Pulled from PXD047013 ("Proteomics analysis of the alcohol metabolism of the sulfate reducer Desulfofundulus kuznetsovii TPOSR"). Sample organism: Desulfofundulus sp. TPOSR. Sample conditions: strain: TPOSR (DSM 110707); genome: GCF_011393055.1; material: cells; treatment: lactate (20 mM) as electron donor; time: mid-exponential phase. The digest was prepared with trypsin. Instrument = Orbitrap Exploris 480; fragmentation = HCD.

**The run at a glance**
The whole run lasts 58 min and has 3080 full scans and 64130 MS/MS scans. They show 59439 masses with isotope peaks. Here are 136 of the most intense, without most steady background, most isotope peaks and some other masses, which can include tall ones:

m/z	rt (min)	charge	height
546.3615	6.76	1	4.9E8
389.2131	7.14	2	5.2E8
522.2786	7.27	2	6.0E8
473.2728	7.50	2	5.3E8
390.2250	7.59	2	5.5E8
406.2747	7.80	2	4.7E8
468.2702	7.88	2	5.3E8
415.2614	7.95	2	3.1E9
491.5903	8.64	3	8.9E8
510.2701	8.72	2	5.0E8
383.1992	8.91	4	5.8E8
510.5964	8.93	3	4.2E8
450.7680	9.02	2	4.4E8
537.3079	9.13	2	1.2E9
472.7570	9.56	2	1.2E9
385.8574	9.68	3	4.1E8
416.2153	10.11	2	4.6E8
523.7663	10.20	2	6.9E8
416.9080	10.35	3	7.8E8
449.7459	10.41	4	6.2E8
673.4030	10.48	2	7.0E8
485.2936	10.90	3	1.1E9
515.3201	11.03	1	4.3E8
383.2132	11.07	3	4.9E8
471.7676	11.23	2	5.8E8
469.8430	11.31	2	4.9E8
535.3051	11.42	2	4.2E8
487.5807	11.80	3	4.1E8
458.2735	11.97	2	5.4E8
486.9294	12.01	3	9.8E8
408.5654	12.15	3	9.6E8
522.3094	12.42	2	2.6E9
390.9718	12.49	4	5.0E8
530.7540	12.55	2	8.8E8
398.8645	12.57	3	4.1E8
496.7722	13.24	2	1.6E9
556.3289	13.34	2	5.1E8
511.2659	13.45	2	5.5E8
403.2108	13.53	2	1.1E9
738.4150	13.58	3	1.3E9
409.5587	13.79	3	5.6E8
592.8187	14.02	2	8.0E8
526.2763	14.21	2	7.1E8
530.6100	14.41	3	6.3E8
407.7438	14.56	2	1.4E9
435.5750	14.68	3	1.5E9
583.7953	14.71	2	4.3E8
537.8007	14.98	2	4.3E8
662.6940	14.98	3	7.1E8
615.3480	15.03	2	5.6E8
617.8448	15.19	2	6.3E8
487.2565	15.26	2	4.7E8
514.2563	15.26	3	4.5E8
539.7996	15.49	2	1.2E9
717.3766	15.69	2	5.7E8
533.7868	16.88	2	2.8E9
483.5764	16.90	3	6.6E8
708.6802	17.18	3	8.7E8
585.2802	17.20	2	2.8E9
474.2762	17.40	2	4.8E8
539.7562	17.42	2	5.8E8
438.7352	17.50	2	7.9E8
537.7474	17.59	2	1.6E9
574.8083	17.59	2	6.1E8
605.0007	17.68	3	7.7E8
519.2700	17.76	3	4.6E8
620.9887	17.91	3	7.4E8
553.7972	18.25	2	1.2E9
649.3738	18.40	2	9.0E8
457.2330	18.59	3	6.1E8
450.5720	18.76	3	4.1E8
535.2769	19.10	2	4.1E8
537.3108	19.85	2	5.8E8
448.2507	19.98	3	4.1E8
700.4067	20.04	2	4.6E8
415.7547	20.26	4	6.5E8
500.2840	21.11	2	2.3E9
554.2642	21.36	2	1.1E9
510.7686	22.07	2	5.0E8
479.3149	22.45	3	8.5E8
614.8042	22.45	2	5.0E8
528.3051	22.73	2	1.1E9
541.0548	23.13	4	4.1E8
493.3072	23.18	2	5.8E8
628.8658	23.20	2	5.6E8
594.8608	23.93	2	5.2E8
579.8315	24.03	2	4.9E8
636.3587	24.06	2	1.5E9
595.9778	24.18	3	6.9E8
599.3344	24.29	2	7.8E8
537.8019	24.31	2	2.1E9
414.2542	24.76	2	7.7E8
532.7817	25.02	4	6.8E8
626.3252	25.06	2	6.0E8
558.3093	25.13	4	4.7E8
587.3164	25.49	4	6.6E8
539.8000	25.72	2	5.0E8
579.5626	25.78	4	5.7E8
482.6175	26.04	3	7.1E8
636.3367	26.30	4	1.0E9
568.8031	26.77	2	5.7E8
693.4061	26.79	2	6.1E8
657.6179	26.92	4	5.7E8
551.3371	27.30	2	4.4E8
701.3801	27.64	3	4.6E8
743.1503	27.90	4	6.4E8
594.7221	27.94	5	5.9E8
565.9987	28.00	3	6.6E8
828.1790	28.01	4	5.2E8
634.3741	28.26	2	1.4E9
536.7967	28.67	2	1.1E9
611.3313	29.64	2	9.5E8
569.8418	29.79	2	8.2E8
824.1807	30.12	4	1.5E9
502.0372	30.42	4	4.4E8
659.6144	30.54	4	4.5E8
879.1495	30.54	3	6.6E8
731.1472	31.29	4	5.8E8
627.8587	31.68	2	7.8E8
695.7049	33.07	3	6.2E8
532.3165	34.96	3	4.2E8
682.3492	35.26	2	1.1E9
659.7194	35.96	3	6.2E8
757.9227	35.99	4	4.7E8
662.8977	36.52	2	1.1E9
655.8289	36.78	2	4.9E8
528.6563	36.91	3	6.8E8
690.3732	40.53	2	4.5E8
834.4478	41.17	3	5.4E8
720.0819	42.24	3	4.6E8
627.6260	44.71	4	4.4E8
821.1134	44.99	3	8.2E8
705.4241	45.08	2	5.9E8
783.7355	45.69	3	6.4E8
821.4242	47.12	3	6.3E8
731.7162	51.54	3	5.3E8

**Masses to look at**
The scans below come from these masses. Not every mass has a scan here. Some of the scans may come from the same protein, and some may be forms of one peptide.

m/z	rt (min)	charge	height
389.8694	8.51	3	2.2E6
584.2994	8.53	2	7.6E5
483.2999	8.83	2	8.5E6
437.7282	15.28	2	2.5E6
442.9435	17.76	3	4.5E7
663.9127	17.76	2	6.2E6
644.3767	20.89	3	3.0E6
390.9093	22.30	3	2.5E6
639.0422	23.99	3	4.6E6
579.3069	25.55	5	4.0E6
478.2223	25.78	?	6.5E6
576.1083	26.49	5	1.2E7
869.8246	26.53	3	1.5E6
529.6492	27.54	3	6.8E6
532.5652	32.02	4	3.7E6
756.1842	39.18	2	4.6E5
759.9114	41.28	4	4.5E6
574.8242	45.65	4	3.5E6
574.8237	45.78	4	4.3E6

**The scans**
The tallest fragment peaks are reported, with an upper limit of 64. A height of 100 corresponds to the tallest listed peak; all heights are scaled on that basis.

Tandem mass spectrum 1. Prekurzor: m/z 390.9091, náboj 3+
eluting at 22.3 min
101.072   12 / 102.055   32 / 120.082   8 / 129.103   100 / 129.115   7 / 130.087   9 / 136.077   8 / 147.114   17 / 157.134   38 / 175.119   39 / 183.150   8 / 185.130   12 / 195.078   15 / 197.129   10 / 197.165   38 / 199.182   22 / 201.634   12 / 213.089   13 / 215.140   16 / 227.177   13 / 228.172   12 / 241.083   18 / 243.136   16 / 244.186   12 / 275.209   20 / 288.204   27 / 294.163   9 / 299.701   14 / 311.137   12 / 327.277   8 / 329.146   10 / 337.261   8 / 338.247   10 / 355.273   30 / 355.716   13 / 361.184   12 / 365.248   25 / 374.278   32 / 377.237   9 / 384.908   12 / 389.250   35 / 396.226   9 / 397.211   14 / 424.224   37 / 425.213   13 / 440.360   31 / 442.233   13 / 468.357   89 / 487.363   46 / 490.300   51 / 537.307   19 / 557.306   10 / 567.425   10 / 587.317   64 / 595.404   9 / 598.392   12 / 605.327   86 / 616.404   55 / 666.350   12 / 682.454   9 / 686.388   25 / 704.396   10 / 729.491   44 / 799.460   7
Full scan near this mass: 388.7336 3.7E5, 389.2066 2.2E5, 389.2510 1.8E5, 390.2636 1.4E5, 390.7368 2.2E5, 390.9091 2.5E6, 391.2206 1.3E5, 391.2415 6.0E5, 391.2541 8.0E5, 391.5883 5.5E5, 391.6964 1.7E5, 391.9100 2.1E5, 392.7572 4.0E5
Matched peaks: y1 147.114, y2 275.209, y3 374.278, y4 487.363, y4(2+) 244.186, y5 616.404, y6 729.491, y6(2+) 365.248, b3 329.146, b4 442.233, y1-H2O 129.103, y1-NH3 130.087, y5-H2O 598.392, y5-H2O(2+) 299.701, b2-NH3 241.083, b3-H2O 311.137, b4-H2O 424.224, b5-H2O 537.307, b6-H2O 666.350, a1 101.072, parent-H2O(3+) 384.908, immonium E 102.055
Leading candidate: QEAILEIVKK (high)
From: CBS domain-containing protein (SAMN02745219_00019, A0A1M6A5Q1, Desulfofundulus thermosubterraneus)

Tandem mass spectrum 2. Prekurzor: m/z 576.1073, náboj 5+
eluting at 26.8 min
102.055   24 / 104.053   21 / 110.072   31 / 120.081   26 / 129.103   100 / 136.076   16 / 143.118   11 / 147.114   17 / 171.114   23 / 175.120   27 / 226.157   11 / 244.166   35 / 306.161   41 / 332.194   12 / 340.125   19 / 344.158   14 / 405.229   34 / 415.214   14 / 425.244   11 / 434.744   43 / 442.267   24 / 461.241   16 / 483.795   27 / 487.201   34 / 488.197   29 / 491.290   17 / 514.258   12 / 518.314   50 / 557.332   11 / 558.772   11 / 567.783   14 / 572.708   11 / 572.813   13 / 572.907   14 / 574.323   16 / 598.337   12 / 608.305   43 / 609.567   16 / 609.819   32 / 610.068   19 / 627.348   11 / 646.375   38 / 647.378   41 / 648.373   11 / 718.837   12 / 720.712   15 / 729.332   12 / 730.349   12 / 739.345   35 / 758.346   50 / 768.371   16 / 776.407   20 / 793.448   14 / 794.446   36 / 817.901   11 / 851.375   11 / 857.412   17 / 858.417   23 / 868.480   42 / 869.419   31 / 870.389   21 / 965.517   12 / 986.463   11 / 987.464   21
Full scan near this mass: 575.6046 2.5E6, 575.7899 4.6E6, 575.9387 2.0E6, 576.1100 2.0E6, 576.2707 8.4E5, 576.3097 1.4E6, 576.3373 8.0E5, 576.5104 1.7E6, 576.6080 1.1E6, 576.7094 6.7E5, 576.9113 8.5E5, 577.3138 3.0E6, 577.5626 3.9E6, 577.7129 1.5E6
Matched peaks: y1 147.114, y2 244.166, y6 574.323, y13(2+) 718.837, y14(2+) 768.371, y15(2+) 817.901, b4 442.267, y1-H2O 129.103, y2-H2O 226.157, b4-NH3 425.244, parent-NH3(5+) 572.708, immonium E 102.055, immonium M 104.053, immonium H 110.072, immonium Y 136.076, parent-NH3(5+) 13C 572.907
Leading candidate: KVVDPAKIDYLVVNHVEMDHSGSVPK (fairly high)
From: Flavorubredoxin (SAMN02745219_01640, A0A1M6G5M6, Desulfofundulus thermosubterraneus)

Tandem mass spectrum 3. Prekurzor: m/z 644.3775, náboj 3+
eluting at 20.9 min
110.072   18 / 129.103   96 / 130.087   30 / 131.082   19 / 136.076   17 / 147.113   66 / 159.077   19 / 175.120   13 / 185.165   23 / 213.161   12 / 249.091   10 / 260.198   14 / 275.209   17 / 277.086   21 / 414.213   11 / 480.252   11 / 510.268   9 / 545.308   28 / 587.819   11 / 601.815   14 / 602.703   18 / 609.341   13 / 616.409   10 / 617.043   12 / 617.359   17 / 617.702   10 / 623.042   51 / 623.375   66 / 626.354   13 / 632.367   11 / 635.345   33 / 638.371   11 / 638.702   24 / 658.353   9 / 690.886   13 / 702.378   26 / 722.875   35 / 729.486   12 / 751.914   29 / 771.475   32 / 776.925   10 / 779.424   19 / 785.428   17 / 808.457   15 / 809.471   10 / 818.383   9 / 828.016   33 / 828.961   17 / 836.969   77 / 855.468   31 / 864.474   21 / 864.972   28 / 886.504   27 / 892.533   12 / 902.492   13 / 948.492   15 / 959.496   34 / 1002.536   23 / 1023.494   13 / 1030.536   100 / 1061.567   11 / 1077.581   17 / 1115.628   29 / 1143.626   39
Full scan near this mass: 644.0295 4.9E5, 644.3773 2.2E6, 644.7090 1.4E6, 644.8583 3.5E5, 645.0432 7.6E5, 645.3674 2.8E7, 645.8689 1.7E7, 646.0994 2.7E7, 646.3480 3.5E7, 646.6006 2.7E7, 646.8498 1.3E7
Relative to scan 1, the neutral mass is about 760.41 Da heavier. Recurring here: that scan's y1, y2, y5 and y6.
Matched peaks: y1 147.113, y2 275.209, y5 616.409, y6 729.486, y13(2+) 771.475, y14(2+) 828.016, y15(2+) 892.533, b2 277.086, b10(2+) 601.815, b11(2+) 658.353, b12(2+) 722.875, b13(2+) 779.424, b14(2+) 828.961, y1-H2O 129.103, y1-NH3 130.087, a2 249.091, parent-CH4SO(3+) 623.042, parent-H2O(3+) 638.371, parent-NH3(3+) 638.702, int RQE 414.213, parent-CH4SO(3+) 13C 623.375
Leading candidate: M[Oxidation]ELSKRQEAILEIVKK (high)
From: CBS domain-containing protein (SAMN02745219_00019, A0A1M6A5Q1, Desulfofundulus thermosubterraneus)

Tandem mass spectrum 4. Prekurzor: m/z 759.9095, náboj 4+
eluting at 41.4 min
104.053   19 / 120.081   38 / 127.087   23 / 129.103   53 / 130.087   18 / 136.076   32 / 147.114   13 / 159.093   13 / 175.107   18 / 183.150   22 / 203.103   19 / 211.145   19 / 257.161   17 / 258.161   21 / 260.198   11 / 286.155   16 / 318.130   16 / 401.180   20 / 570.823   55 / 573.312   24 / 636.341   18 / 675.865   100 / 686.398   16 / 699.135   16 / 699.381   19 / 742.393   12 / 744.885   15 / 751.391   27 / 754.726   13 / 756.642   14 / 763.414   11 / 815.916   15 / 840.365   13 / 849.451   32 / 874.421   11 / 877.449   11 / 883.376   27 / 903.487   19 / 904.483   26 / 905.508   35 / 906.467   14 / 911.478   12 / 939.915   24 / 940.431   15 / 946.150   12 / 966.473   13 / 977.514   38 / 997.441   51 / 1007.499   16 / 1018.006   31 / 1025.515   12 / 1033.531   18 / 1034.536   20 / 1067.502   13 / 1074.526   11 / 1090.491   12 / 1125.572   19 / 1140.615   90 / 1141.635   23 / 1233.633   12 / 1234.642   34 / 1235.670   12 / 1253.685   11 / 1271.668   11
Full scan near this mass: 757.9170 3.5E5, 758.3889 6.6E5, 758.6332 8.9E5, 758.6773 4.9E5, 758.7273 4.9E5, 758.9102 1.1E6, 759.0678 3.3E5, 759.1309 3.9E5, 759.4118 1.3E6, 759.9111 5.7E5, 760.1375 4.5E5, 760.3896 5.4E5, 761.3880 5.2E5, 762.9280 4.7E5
Matched peaks: nothing assigned
Leading candidate: no peptide assigned

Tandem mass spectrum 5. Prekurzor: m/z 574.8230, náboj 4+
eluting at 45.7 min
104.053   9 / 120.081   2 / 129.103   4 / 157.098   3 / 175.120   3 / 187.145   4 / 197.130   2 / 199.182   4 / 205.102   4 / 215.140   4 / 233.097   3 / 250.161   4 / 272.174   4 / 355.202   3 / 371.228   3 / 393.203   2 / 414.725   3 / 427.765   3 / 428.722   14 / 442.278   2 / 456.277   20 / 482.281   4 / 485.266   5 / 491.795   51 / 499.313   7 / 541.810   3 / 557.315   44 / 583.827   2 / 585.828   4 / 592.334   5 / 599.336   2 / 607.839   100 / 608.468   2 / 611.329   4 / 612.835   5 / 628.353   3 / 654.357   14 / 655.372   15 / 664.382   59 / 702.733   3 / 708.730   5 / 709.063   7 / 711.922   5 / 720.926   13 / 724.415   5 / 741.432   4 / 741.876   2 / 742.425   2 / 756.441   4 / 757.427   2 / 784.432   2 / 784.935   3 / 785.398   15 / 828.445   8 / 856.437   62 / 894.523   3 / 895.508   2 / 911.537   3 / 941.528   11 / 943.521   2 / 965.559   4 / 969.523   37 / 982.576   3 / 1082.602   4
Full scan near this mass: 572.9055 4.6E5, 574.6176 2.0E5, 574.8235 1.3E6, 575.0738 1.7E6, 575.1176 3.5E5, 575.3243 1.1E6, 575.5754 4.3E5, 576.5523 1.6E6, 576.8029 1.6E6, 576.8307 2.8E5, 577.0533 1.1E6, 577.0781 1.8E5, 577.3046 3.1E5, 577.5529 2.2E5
Matched peaks: y1 175.120, y2 272.174, y4 499.313, y4(2+) 250.161, y5 628.353, y6 741.432, y6(2+) 371.228, y7(2+) 427.765, y8 911.537, y8(2+) 456.277, y9 982.576, y9(2+) 491.795, y10(2+) 557.315, y11(2+) 607.839, y12(2+) 664.382, y13(2+) 720.926, y14(2+) 756.441, y19(3+) 708.730, y20(3+) 742.425, b4 442.278, b6 654.357, b7 785.398, b7(2+) 393.203, b8 856.437, b8(2+) 428.722, b9 969.523, b9(2+) 485.266, b10 1082.602, b10(2+) 541.810, b11(2+) 592.334, y4-NH3 482.281, y5-NH3 611.329, y6-NH3 724.415, y8-NH3 894.523, y9-NH3 965.559, y12-H2O(2+) 655.372, y13-H2O(2+) 711.922, a8 828.445, a9 941.528, int TL-CO 187.145, int TL-H2O 197.130, int TM-CO 205.102, int TL 215.140, int TM 233.097, immonium M 104.053, y19(3+) 13C 709.063
Leading candidate: ATLRPDMAILTMAGLLEARPR (high)
From: CBS domain-containing protein (SAMN02745219_00019, A0A1M6A5Q1, Desulfofundulus thermosubterraneus)

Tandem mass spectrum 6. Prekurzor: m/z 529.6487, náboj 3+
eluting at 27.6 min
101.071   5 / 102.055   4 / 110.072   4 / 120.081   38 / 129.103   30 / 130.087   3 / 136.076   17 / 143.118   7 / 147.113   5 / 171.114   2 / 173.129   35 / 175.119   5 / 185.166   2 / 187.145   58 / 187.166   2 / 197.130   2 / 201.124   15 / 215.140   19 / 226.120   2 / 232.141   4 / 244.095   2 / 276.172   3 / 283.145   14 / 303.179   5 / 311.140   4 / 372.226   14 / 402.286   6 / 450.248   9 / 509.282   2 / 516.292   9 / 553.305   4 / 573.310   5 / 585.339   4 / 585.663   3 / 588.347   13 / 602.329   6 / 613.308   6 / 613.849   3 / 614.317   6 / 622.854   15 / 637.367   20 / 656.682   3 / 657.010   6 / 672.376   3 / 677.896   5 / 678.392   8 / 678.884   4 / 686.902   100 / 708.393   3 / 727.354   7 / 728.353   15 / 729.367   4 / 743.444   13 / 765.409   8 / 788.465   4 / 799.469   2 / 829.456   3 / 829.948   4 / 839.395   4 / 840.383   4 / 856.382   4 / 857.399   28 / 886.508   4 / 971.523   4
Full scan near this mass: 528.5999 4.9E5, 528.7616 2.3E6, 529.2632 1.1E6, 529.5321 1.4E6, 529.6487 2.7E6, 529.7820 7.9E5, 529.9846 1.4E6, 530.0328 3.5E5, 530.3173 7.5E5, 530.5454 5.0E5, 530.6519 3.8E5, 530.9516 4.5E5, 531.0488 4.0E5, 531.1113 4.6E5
Matched peaks: y1 147.113, y3 402.286, y5 588.347, y7 788.465, y11(2+) 637.367, y12(2+) 686.902, y13(2+) 743.444, b2 215.140, b7 799.469, b8 886.508, y1-H2O 129.103, y1-NH3 130.087, y8-H2O(2+) 450.248, y10-NH3(2+) 585.339, y12-H2O(2+) 677.896, y12-NH3(2+) 678.392, b2-H2O 197.130, a2 187.145, int LG-CO 143.118, int LG 171.114, int SL-CO 173.129, int SL 201.124, immonium E 102.055
Leading candidate: TLVSRLESLGEVRK (high)
From: Transcriptional regulator (GFC01_06855, A0A6N7IR25, Desulfofundulus thermobenzoicus)

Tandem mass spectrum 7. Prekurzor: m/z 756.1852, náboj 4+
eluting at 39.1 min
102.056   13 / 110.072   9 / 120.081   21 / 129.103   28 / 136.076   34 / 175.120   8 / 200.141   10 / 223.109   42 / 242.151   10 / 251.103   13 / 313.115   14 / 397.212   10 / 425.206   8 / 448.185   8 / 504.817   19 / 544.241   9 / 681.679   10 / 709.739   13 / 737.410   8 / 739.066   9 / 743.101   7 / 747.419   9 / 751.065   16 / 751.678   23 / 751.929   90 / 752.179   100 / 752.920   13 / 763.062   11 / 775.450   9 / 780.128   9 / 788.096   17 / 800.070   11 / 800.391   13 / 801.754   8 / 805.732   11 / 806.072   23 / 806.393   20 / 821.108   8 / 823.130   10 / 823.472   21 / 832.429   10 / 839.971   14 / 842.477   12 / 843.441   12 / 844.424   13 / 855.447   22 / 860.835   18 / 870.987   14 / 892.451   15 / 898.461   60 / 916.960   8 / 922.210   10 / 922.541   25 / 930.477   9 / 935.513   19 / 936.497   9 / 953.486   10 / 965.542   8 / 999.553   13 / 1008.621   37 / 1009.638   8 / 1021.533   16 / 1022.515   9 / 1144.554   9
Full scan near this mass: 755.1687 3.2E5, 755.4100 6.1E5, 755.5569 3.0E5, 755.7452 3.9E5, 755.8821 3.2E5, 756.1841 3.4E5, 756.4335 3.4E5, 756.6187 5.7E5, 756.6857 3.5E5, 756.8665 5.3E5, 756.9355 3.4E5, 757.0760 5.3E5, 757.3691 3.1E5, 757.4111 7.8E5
Matched peaks: y1 175.120, y13(2+) 737.410, y15(2+) 842.477, y16(2+) 870.987, y17(2+) 935.513, y18(2+) 999.553, y21(3+) 780.128, y22(3+) 823.130, y23(3+) 860.835, y25(3+) 922.210, b4-NH3 425.206, parent-H2O(4+) 751.678, parent-NH3(4+) 751.929, int EGPI 397.212, immonium E 102.056, parent-NH3(4+) 13C 752.179, y25(3+) 13C 922.541
Leading candidate: QEAILEIVKKEGPITGEQIAERLSLTR (fairly high)
From: CBS domain-containing protein (SAMN02745219_00019, A0A1M6A5Q1, Desulfofundulus thermosubterraneus)

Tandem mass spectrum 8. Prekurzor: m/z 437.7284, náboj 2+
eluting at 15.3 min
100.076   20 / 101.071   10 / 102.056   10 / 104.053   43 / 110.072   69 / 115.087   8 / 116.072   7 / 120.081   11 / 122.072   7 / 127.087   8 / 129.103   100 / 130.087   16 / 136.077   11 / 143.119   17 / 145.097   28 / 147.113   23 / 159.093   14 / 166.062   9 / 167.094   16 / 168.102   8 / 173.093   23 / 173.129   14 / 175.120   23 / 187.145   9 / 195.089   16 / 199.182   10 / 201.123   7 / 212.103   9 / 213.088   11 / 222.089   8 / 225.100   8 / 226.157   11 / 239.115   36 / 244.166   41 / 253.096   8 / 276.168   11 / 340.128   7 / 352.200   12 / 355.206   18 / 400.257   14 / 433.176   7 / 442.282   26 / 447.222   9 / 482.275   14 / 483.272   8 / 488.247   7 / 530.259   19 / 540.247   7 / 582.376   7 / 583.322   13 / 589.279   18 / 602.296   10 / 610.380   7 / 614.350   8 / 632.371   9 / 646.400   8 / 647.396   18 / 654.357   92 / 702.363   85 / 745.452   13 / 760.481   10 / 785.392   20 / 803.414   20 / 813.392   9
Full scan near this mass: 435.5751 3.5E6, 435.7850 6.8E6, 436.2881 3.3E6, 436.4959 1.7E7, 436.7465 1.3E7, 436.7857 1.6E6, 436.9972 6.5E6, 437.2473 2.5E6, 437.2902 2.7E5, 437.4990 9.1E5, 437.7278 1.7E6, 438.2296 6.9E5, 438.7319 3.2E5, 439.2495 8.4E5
Relative to scan 5, the neutral mass is about 1421.82 Da lighter. The peaks in common include that scan's b4, b6 and b7.
Matched peaks: y4 433.176, y5 589.279, y6 702.363, y7 803.414, b2 173.093, b4 442.282, b6 654.357, b7 785.392, a2 145.097, int LRPD 482.275, immonium M 104.053
Leading candidate: ATLRPDMA (high)
From: CBS domain-containing protein (SAMN02745219_00019, A0A1M6A5Q1, Desulfofundulus thermosubterraneus)

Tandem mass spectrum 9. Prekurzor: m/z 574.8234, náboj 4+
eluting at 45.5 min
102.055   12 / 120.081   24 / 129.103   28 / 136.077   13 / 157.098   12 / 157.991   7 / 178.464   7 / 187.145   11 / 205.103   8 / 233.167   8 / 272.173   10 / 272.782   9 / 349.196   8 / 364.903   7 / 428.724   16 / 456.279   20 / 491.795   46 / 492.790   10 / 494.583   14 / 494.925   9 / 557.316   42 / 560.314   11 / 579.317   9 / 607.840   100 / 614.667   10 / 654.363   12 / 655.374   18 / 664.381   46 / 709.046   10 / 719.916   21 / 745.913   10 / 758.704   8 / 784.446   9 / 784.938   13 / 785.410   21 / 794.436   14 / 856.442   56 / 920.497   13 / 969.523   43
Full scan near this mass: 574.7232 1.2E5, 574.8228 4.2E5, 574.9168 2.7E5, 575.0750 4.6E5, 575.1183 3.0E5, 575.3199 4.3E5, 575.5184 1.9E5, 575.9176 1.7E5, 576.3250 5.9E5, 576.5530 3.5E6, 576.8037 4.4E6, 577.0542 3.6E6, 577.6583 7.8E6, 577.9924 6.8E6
Same precursor as scan 5 and at about the same time. The peaks in common include that scan's b8(2+), b9, y2, y8(2+), y9(2+), y10(2+), y11(2+) and y12(2+).
Matched peaks: y2 272.173, y8(2+) 456.279, y9(2+) 491.795, y10(2+) 557.316, y11(2+) 607.840, y12(2+) 664.381, b6 654.363, b8 856.442, b8(2+) 428.724, b9 969.523, y12-H2O(2+) 655.374, immonium E 102.055
Leading candidate: ATLRPDMAILTMAGLLEARPR (fairly high)
From: CBS domain-containing protein (SAMN02745219_00019, A0A1M6A5Q1, Desulfofundulus thermosubterraneus)

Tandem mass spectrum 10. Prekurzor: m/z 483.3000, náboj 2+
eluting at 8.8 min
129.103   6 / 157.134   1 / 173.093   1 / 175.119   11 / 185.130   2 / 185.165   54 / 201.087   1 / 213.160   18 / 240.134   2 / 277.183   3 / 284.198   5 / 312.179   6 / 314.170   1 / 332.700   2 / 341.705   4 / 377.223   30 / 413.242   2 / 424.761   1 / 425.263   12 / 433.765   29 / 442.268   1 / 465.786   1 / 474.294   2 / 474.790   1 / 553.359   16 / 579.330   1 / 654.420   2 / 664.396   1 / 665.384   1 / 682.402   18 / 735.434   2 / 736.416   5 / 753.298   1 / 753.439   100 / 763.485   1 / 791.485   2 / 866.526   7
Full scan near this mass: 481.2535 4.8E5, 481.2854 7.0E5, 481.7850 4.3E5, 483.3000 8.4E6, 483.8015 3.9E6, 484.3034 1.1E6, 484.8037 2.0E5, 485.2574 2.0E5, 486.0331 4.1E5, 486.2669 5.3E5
Matched peaks: y1 175.119, y2 312.179, y3 425.263, y4 553.359, y4(2+) 277.183, y5 682.402, y5(2+) 341.705, y6 753.439, y6(2+) 377.223, y7 866.526, y7(2+) 433.765, b2 213.160, b3 284.198, b4 413.242, b6 654.420, b7 791.485, y5-H2O 664.396, y5-H2O(2+) 332.700, y6-H2O 735.434, y6-NH3 736.416, y7-H2O(2+) 424.761, a2 185.165, a7 763.485, parent-H2O(2+) 474.294, parent-NH3(2+) 474.790, int IA-CO 157.134, int AE-CO 173.093, int IA 185.130, int AE 201.087, int IAE 314.170, int IAEK 442.268
Leading candidate: VIAEKLHR (high)
From: CBS domain-containing protein (SAMN02745219_00019, A0A1M6A5Q1, Desulfofundulus thermosubterraneus)

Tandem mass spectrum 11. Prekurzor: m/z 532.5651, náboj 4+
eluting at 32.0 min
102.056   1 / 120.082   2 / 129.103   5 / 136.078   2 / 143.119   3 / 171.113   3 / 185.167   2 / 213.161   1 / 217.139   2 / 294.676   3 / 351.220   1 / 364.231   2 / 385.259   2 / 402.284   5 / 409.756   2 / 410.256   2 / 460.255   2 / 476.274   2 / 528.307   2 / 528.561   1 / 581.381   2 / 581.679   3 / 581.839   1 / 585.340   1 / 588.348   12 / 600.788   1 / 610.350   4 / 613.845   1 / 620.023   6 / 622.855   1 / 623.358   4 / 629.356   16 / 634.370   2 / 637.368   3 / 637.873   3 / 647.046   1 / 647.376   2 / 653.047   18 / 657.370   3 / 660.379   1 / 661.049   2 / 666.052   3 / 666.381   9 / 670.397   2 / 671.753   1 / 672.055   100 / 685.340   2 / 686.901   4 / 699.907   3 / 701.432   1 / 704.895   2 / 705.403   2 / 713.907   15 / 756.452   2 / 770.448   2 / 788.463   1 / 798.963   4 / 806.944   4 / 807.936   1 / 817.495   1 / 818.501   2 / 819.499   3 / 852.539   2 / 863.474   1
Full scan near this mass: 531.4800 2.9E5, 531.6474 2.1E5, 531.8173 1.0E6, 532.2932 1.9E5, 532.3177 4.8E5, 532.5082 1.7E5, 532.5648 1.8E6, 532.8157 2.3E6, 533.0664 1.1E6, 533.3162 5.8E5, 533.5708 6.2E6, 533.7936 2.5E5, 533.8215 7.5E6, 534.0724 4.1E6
Compared with scan 6, the neutral mass is about 540.31 Da heavier. Shared peaks include scan 6's y3, y5, y7, y11(2+) and y12(2+).
Matched peaks: y3 402.284, y5 588.348, y5(2+) 294.676, y6 701.432, y6(2+) 351.220, y7 788.463, y11(2+) 637.368, y12(2+) 686.901, y15(3+) 581.679, y16(3+) 620.023, y17(3+) 653.047, y18(3+) 672.055, b2 171.113, b12(2+) 670.397, b13(2+) 713.907, b13(3+) 476.274, b14(2+) 770.448, b15(2+) 798.963, b16(2+) 863.474, b18(3+) 661.049, y1-H2O 129.103, y3-NH3 385.259, y10-NH3(2+) 585.340, b13-H2O(2+) 704.895, a2 143.119, parent-NH3(4+) 528.307, int LV-CO 185.167, int LV 213.161, immonium E 102.056, parent-NH3(4+) 13C 528.561, y11(2+) 13C 637.873, b13-H2O(2+) 13C 705.403
Leading candidate: LGVDRTLVSRLESLGEVRK (high)
From: Transcriptional regulator (GFC01_06855, A0A6N7IR25, Desulfofundulus thermobenzoicus)

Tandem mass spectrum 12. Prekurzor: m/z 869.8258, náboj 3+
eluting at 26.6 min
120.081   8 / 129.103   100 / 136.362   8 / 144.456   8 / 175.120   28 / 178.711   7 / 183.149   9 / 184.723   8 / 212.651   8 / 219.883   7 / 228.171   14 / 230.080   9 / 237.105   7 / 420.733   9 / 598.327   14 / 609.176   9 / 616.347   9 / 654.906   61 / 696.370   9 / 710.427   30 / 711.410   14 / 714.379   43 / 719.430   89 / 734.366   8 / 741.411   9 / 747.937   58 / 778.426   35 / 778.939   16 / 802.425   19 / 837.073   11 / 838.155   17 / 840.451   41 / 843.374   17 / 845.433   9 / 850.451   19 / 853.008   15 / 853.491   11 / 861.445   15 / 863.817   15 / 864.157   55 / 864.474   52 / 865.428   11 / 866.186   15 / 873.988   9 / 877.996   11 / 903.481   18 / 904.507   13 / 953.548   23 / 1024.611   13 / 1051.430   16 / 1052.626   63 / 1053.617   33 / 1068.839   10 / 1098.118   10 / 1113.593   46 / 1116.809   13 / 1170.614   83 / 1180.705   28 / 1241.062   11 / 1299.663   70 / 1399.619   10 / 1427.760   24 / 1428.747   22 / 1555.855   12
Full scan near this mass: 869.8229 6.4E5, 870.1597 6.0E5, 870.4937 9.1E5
Matched peaks: y1 175.120, y5 616.347, y10 1113.593, y11 1170.614, y12 1299.663, y13 1427.760, y13(2+) 714.379, y14 1555.855, y14(2+) 778.426, b5 598.327, b6 711.410, b7 840.451, b7(2+) 420.733, b8 953.548, b9 1052.626, b10 1180.705, b11(2+) 654.906, b12(2+) 719.430, b13(2+) 747.937, b15(2+) 853.008, b12-H2O(2+) 710.427, parent-H2O(3+) 863.817, parent-NH3(3+) 864.157, int VK 228.171
Leading candidate: RQEAILEIVKKEGPITGEQIAER (high)
From: CBS domain-containing protein (SAMN02745219_00019, A0A1M6A5Q1, Desulfofundulus thermosubterraneus)

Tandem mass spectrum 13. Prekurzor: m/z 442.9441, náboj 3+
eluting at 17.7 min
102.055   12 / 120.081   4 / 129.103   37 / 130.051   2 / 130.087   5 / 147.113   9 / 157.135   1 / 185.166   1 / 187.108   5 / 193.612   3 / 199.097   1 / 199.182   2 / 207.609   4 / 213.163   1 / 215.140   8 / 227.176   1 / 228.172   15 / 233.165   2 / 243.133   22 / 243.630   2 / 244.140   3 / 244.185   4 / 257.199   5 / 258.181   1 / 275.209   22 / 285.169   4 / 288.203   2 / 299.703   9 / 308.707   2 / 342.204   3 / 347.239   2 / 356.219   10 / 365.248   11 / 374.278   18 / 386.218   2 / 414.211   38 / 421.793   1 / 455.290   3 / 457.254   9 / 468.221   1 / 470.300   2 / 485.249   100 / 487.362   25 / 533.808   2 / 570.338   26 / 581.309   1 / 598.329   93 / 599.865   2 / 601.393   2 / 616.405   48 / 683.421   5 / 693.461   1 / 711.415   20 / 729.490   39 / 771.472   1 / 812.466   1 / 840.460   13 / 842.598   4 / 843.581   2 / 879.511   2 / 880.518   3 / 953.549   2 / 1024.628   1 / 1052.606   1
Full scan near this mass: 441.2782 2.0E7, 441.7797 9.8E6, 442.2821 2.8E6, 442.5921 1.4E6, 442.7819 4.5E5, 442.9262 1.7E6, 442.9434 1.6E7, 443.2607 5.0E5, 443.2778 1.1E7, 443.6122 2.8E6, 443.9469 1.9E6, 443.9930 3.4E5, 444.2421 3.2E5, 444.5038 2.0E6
Compared with scan 1, the neutral mass is about 156.10 Da heavier. The peaks in common include scan 1's y1, y2, y3, y4, y4(2+), y5, y6 and y6(2+). Moved by the same mass: scan 1's b3 to 485.249 (b4 here), b4 to 598.329 (b5 here).
Matched peaks: y1 147.113, y2 275.209, y3 374.278, y4 487.362, y4(2+) 244.185, y5 616.405, y5(2+) 308.707, y6 729.490, y6(2+) 365.248, y7(2+) 421.793, b2 285.169, b3 414.211, b3(2+) 207.609, b4 485.249, b5 598.329, b6 711.415, b7 840.460, b8 953.549, b9 1052.606, y1-H2O 129.103, y1-NH3 130.087, y2-H2O 257.199, y2-NH3 258.181, y5-H2O(2+) 299.703, b3-NH3(2+) 199.097, b4-NH3 468.221, b5-NH3 581.309, a3 386.218, a4 457.254, a5 570.338, a6 683.421, a7 812.466, int IV-CO 185.166, int IL-CO 199.182, int IV 213.163, int LE-CO 215.140, int IL 227.176, int VK 228.172, int LE 243.133, int EIV 342.204, int ILE 356.219, int LEIV 455.290, int EIVK 470.300, immonium E 102.055
Leading candidate: RQEAILEIVKK (high)
From: CBS domain-containing protein (SAMN02745219_00019, A0A1M6A5Q1, Desulfofundulus thermosubterraneus)

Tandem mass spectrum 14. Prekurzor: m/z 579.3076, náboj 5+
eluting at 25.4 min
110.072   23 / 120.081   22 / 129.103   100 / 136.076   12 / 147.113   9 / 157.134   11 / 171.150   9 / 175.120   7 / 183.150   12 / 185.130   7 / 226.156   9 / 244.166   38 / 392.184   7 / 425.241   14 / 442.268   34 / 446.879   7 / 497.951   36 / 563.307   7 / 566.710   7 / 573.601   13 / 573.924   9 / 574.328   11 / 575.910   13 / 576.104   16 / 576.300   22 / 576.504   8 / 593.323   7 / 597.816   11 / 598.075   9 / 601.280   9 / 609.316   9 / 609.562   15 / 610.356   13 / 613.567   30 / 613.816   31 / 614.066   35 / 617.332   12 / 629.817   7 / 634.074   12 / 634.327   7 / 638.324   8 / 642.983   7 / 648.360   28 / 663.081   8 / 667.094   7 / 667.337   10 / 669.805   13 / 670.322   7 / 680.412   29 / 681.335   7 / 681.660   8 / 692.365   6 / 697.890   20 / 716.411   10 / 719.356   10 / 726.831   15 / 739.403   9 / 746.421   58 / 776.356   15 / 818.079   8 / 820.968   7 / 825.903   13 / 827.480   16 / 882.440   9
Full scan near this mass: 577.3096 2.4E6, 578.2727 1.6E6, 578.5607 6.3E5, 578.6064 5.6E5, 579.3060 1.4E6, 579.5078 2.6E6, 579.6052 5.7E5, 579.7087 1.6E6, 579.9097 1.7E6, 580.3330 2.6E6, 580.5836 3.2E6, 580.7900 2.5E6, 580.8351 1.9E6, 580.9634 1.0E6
Against scan 2, the neutral mass is about 16.00 Da heavier. Shared peaks include scan 2's b4, y1, y2 and y6. Moved by the same mass, divided by the ion's charge: that scan's y13(2+) to 726.831, y14(2+) to 776.356, y15(2+) to 825.903.
Matched peaks: y1 147.113, y2 244.166, y6 574.328, y11(2+) 601.280, y12(2+) 669.805, y12(3+) 446.879, y13(2+) 726.831, y14(2+) 776.356, y15(2+) 825.903, y16(2+) 882.440, y17(3+) 642.983, y18(3+) 681.335, b4 442.268, b6 610.356, y1-H2O 129.103, y2-H2O 226.156, b4-NH3 425.241, b6-NH3 593.323, parent-NH3(5+) 575.910, int IDY 392.184, immonium H 110.072, immonium Y 136.076
Leading candidate: KVVDPAKIDYLVVNHVEM[Oxidation]DHSGSVPK (high)
From: Flavorubredoxin (SAMN02745219_01640, A0A1M6G5M6, Desulfofundulus thermosubterraneus)

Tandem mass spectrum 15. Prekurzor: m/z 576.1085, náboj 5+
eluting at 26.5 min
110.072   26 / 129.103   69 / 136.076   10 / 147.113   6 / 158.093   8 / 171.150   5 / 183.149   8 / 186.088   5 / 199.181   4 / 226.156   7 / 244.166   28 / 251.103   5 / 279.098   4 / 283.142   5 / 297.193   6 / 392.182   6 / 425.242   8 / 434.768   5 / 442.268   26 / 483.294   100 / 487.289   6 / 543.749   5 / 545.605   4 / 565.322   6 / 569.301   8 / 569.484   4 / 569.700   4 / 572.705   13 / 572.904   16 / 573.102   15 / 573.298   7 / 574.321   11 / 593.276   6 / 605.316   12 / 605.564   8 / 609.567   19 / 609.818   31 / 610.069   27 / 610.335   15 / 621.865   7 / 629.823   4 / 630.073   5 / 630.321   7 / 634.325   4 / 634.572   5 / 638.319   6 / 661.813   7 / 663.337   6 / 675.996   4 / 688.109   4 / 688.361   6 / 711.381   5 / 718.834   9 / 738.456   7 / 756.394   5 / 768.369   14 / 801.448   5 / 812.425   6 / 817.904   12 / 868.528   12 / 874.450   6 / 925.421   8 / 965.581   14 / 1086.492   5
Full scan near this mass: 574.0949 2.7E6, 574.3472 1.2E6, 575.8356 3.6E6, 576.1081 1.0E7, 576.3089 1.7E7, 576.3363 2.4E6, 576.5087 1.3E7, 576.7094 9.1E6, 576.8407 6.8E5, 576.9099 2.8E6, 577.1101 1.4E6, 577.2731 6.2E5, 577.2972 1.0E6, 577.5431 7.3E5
Same precursor as scan 2 and at about the same time. Shared peaks include scan 2's b4, y1, y2, y6, y13(2+), y14(2+) and y15(2+).
Matched peaks: y1 147.113, y2 244.166, y5 487.289, y6 574.321, y7 711.381, y10 1086.492, y10(2+) 543.749, y12(2+) 661.813, y13(2+) 718.834, y14(2+) 768.369, y15(2+) 817.904, y15(3+) 545.605, y16(2+) 874.450, y18(3+) 675.996, y20(3+) 756.394, y22(3+) 812.425, b4 442.268, b7 738.456, b10(2+) 565.322, b11(2+) 621.865, y1-H2O 129.103, y2-H2O 226.156, b4-NH3 425.242, parent-NH3(5+) 572.705, int PAK 297.193, int IDY 392.182, immonium H 110.072, immonium Y 136.076, parent-NH3(5+) 13C 572.904, parent-NH3(5+) 13C2 573.102, parent-NH3(5+) 13C3 573.298
Leading candidate: KVVDPAKIDYLVVNHVEMDHSGSVPK (high)
From: Flavorubredoxin (SAMN02745219_01640, A0A1M6G5M6, Desulfofundulus thermosubterraneus)

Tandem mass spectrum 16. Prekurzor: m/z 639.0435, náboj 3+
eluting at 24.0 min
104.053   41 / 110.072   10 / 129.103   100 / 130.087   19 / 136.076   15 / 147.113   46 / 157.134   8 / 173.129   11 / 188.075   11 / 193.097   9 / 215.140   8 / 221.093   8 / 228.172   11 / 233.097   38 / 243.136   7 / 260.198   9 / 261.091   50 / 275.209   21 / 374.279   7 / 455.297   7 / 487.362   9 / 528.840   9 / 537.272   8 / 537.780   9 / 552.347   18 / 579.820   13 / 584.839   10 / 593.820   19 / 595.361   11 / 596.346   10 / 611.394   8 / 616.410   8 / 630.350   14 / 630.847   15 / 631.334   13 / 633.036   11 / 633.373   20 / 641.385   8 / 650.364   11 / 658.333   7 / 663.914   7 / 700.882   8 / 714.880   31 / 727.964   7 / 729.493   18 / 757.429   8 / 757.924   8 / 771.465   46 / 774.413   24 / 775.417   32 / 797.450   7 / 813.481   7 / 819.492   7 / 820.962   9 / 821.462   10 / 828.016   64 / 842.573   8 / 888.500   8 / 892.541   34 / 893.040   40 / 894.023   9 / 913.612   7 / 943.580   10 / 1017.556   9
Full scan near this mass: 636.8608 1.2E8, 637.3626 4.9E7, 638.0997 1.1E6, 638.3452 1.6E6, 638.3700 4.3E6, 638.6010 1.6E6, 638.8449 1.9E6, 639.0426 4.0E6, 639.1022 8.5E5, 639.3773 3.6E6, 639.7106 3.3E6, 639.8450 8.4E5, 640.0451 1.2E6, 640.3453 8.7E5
Compared with scan 3, the neutral mass is about 16.00 Da lighter. The peaks in common include that scan's y1, y2, y5, y6, y13(2+), y14(2+) and y15(2+). Shifted by that mass, divided by the ion's charge: that scan's b2 to 261.091, b10(2+) to 593.820, b11(2+) to 650.364, b12(2+) to 714.880, b14(2+) to 820.962.
Matched peaks: y1 147.113, y2 275.209, y3 374.279, y4 487.362, y5 616.410, y6 729.493, y7 842.573, y8 913.612, y11(2+) 663.914, y12(2+) 727.964, y13(2+) 771.465, y14(2+) 828.016, y14(3+) 552.347, y15(2+) 892.541, y15(3+) 595.361, b2 261.091, b9(2+) 537.272, b10(2+) 593.820, b11(2+) 650.364, b12(2+) 714.880, b14(2+) 820.962, y1-H2O 129.103, y1-NH3 130.087, y14-NH3(2+) 819.492, a2 233.097, parent-H2O(3+) 633.036, parent-NH3(3+) 633.373, int EL-CO 215.140, int VK 228.172, int EL 243.136, immonium M 104.053, b14(2+) 13C 821.462, y15(2+) 13C 893.040
Leading candidate: MELSKRQEAILEIVKK (high)
From: CBS domain-containing protein (SAMN02745219_00019, A0A1M6A5Q1, Desulfofundulus thermosubterraneus)

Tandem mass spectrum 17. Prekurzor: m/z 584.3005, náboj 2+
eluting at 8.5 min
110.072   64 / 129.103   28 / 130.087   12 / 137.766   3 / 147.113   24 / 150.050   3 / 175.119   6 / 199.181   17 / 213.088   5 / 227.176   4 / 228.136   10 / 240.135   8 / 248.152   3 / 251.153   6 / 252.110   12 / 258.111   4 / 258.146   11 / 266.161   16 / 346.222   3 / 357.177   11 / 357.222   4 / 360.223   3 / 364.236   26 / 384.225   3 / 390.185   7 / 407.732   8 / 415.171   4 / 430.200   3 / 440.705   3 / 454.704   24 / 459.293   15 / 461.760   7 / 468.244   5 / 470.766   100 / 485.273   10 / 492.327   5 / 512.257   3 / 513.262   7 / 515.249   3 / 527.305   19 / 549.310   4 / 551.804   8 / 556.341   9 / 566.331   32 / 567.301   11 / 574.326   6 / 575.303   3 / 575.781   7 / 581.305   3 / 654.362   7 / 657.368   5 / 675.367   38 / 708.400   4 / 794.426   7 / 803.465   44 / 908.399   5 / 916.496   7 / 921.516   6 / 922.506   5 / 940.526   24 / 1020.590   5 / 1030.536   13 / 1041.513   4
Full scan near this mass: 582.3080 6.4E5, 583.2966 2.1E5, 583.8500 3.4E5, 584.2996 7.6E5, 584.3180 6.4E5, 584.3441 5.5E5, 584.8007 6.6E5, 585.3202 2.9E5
Matched peaks: y1 147.113, y5 654.362, y7 916.496, y8 1030.536, b2 252.110, b3 415.171, b6(2+) 390.185, b7 908.399, b7(2+) 454.704, y1-H2O 129.103, y1-NH3 130.087, parent-H2O(2+) 575.303, parent-NH3(2+) 575.781, immonium H 110.072
Leading candidate: HNYVHQEIK (high)
From: Glycerol operon regulatory protein (GFC01_10155, A0A6N7IU44, Desulfofundulus thermobenzoicus)
Likely co-fragmented peptide: ILHKTDVGGVK, 2+, precursor 583.85. Ions: b2 227.176, y4 360.223, b3 364.236, y5 459.293, b4 492.327, y6 574.326, y7 675.367, y8 803.465, b9 921.516, y9 940.526, b10 1020.590

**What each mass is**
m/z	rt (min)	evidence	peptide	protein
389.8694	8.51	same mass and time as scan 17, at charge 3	HNYVHQEIK	Glycerol operon regulatory protein (A0A6N7IU44)
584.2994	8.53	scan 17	HNYVHQEIK	Glycerol operon regulatory protein (A0A6N7IU44)
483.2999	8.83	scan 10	VIAEKLHR	CBS domain-containing protein (A0A1M6A5Q1)
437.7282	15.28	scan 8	ATLRPDMA	CBS domain-containing protein (A0A1M6A5Q1)
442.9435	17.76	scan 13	RQEAILEIVKK	CBS domain-containing protein (A0A1M6A5Q1)
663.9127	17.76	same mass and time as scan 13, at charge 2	RQEAILEIVKK	CBS domain-containing protein (A0A1M6A5Q1)
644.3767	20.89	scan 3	M[Oxidation]ELSKRQEAILEIVKK	CBS domain-containing protein (A0A1M6A5Q1)
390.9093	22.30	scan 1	QEAILEIVKK	CBS domain-containing protein (A0A1M6A5Q1)
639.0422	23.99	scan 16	MELSKRQEAILEIVKK	CBS domain-containing protein (A0A1M6A5Q1)
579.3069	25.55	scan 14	KVVDPAKIDYLVVNHVEM[Oxidation]DHSGSVPK	Flavorubredoxin (A0A1M6G5M6)
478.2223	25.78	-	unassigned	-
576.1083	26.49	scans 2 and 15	KVVDPAKIDYLVVNHVEMDHSGSVPK	Flavorubredoxin (A0A1M6G5M6)
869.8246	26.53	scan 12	RQEAILEIVKKEGPITGEQIAER	CBS domain-containing protein (A0A1M6A5Q1)
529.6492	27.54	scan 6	TLVSRLESLGEVRK	Transcriptional regulator (A0A6N7IR25)
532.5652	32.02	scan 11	LGVDRTLVSRLESLGEVRK	Transcriptional regulator (A0A6N7IR25)
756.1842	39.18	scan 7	QEAILEIVKKEGPITGEQIAERLSLTR	CBS domain-containing protein (A0A1M6A5Q1)
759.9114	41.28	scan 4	unassigned	-
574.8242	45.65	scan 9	ATLRPDMAILTMAGLLEARPR	CBS domain-containing protein (A0A1M6A5Q1)
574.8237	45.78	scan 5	ATLRPDMAILTMAGLLEARPR	CBS domain-containing protein (A0A1M6A5Q1)

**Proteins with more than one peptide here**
- Scans 1, 3, 5, 7, 8, 9, 10, 12, 13 and 16: 8 peptides of CBS domain-containing protein (SAMN02745219_00019, A0A1M6A5Q1, Desulfofundulus thermosubterraneus). These scans cover residues 1-54 and 67-74 of its 212 residues.
- Scans 6 and 11: 2 peptides of Transcriptional regulator (GFC01_06855, A0A6N7IR25, Desulfofundulus thermobenzoicus). These scans cover residues 40-58 of its 175 residues.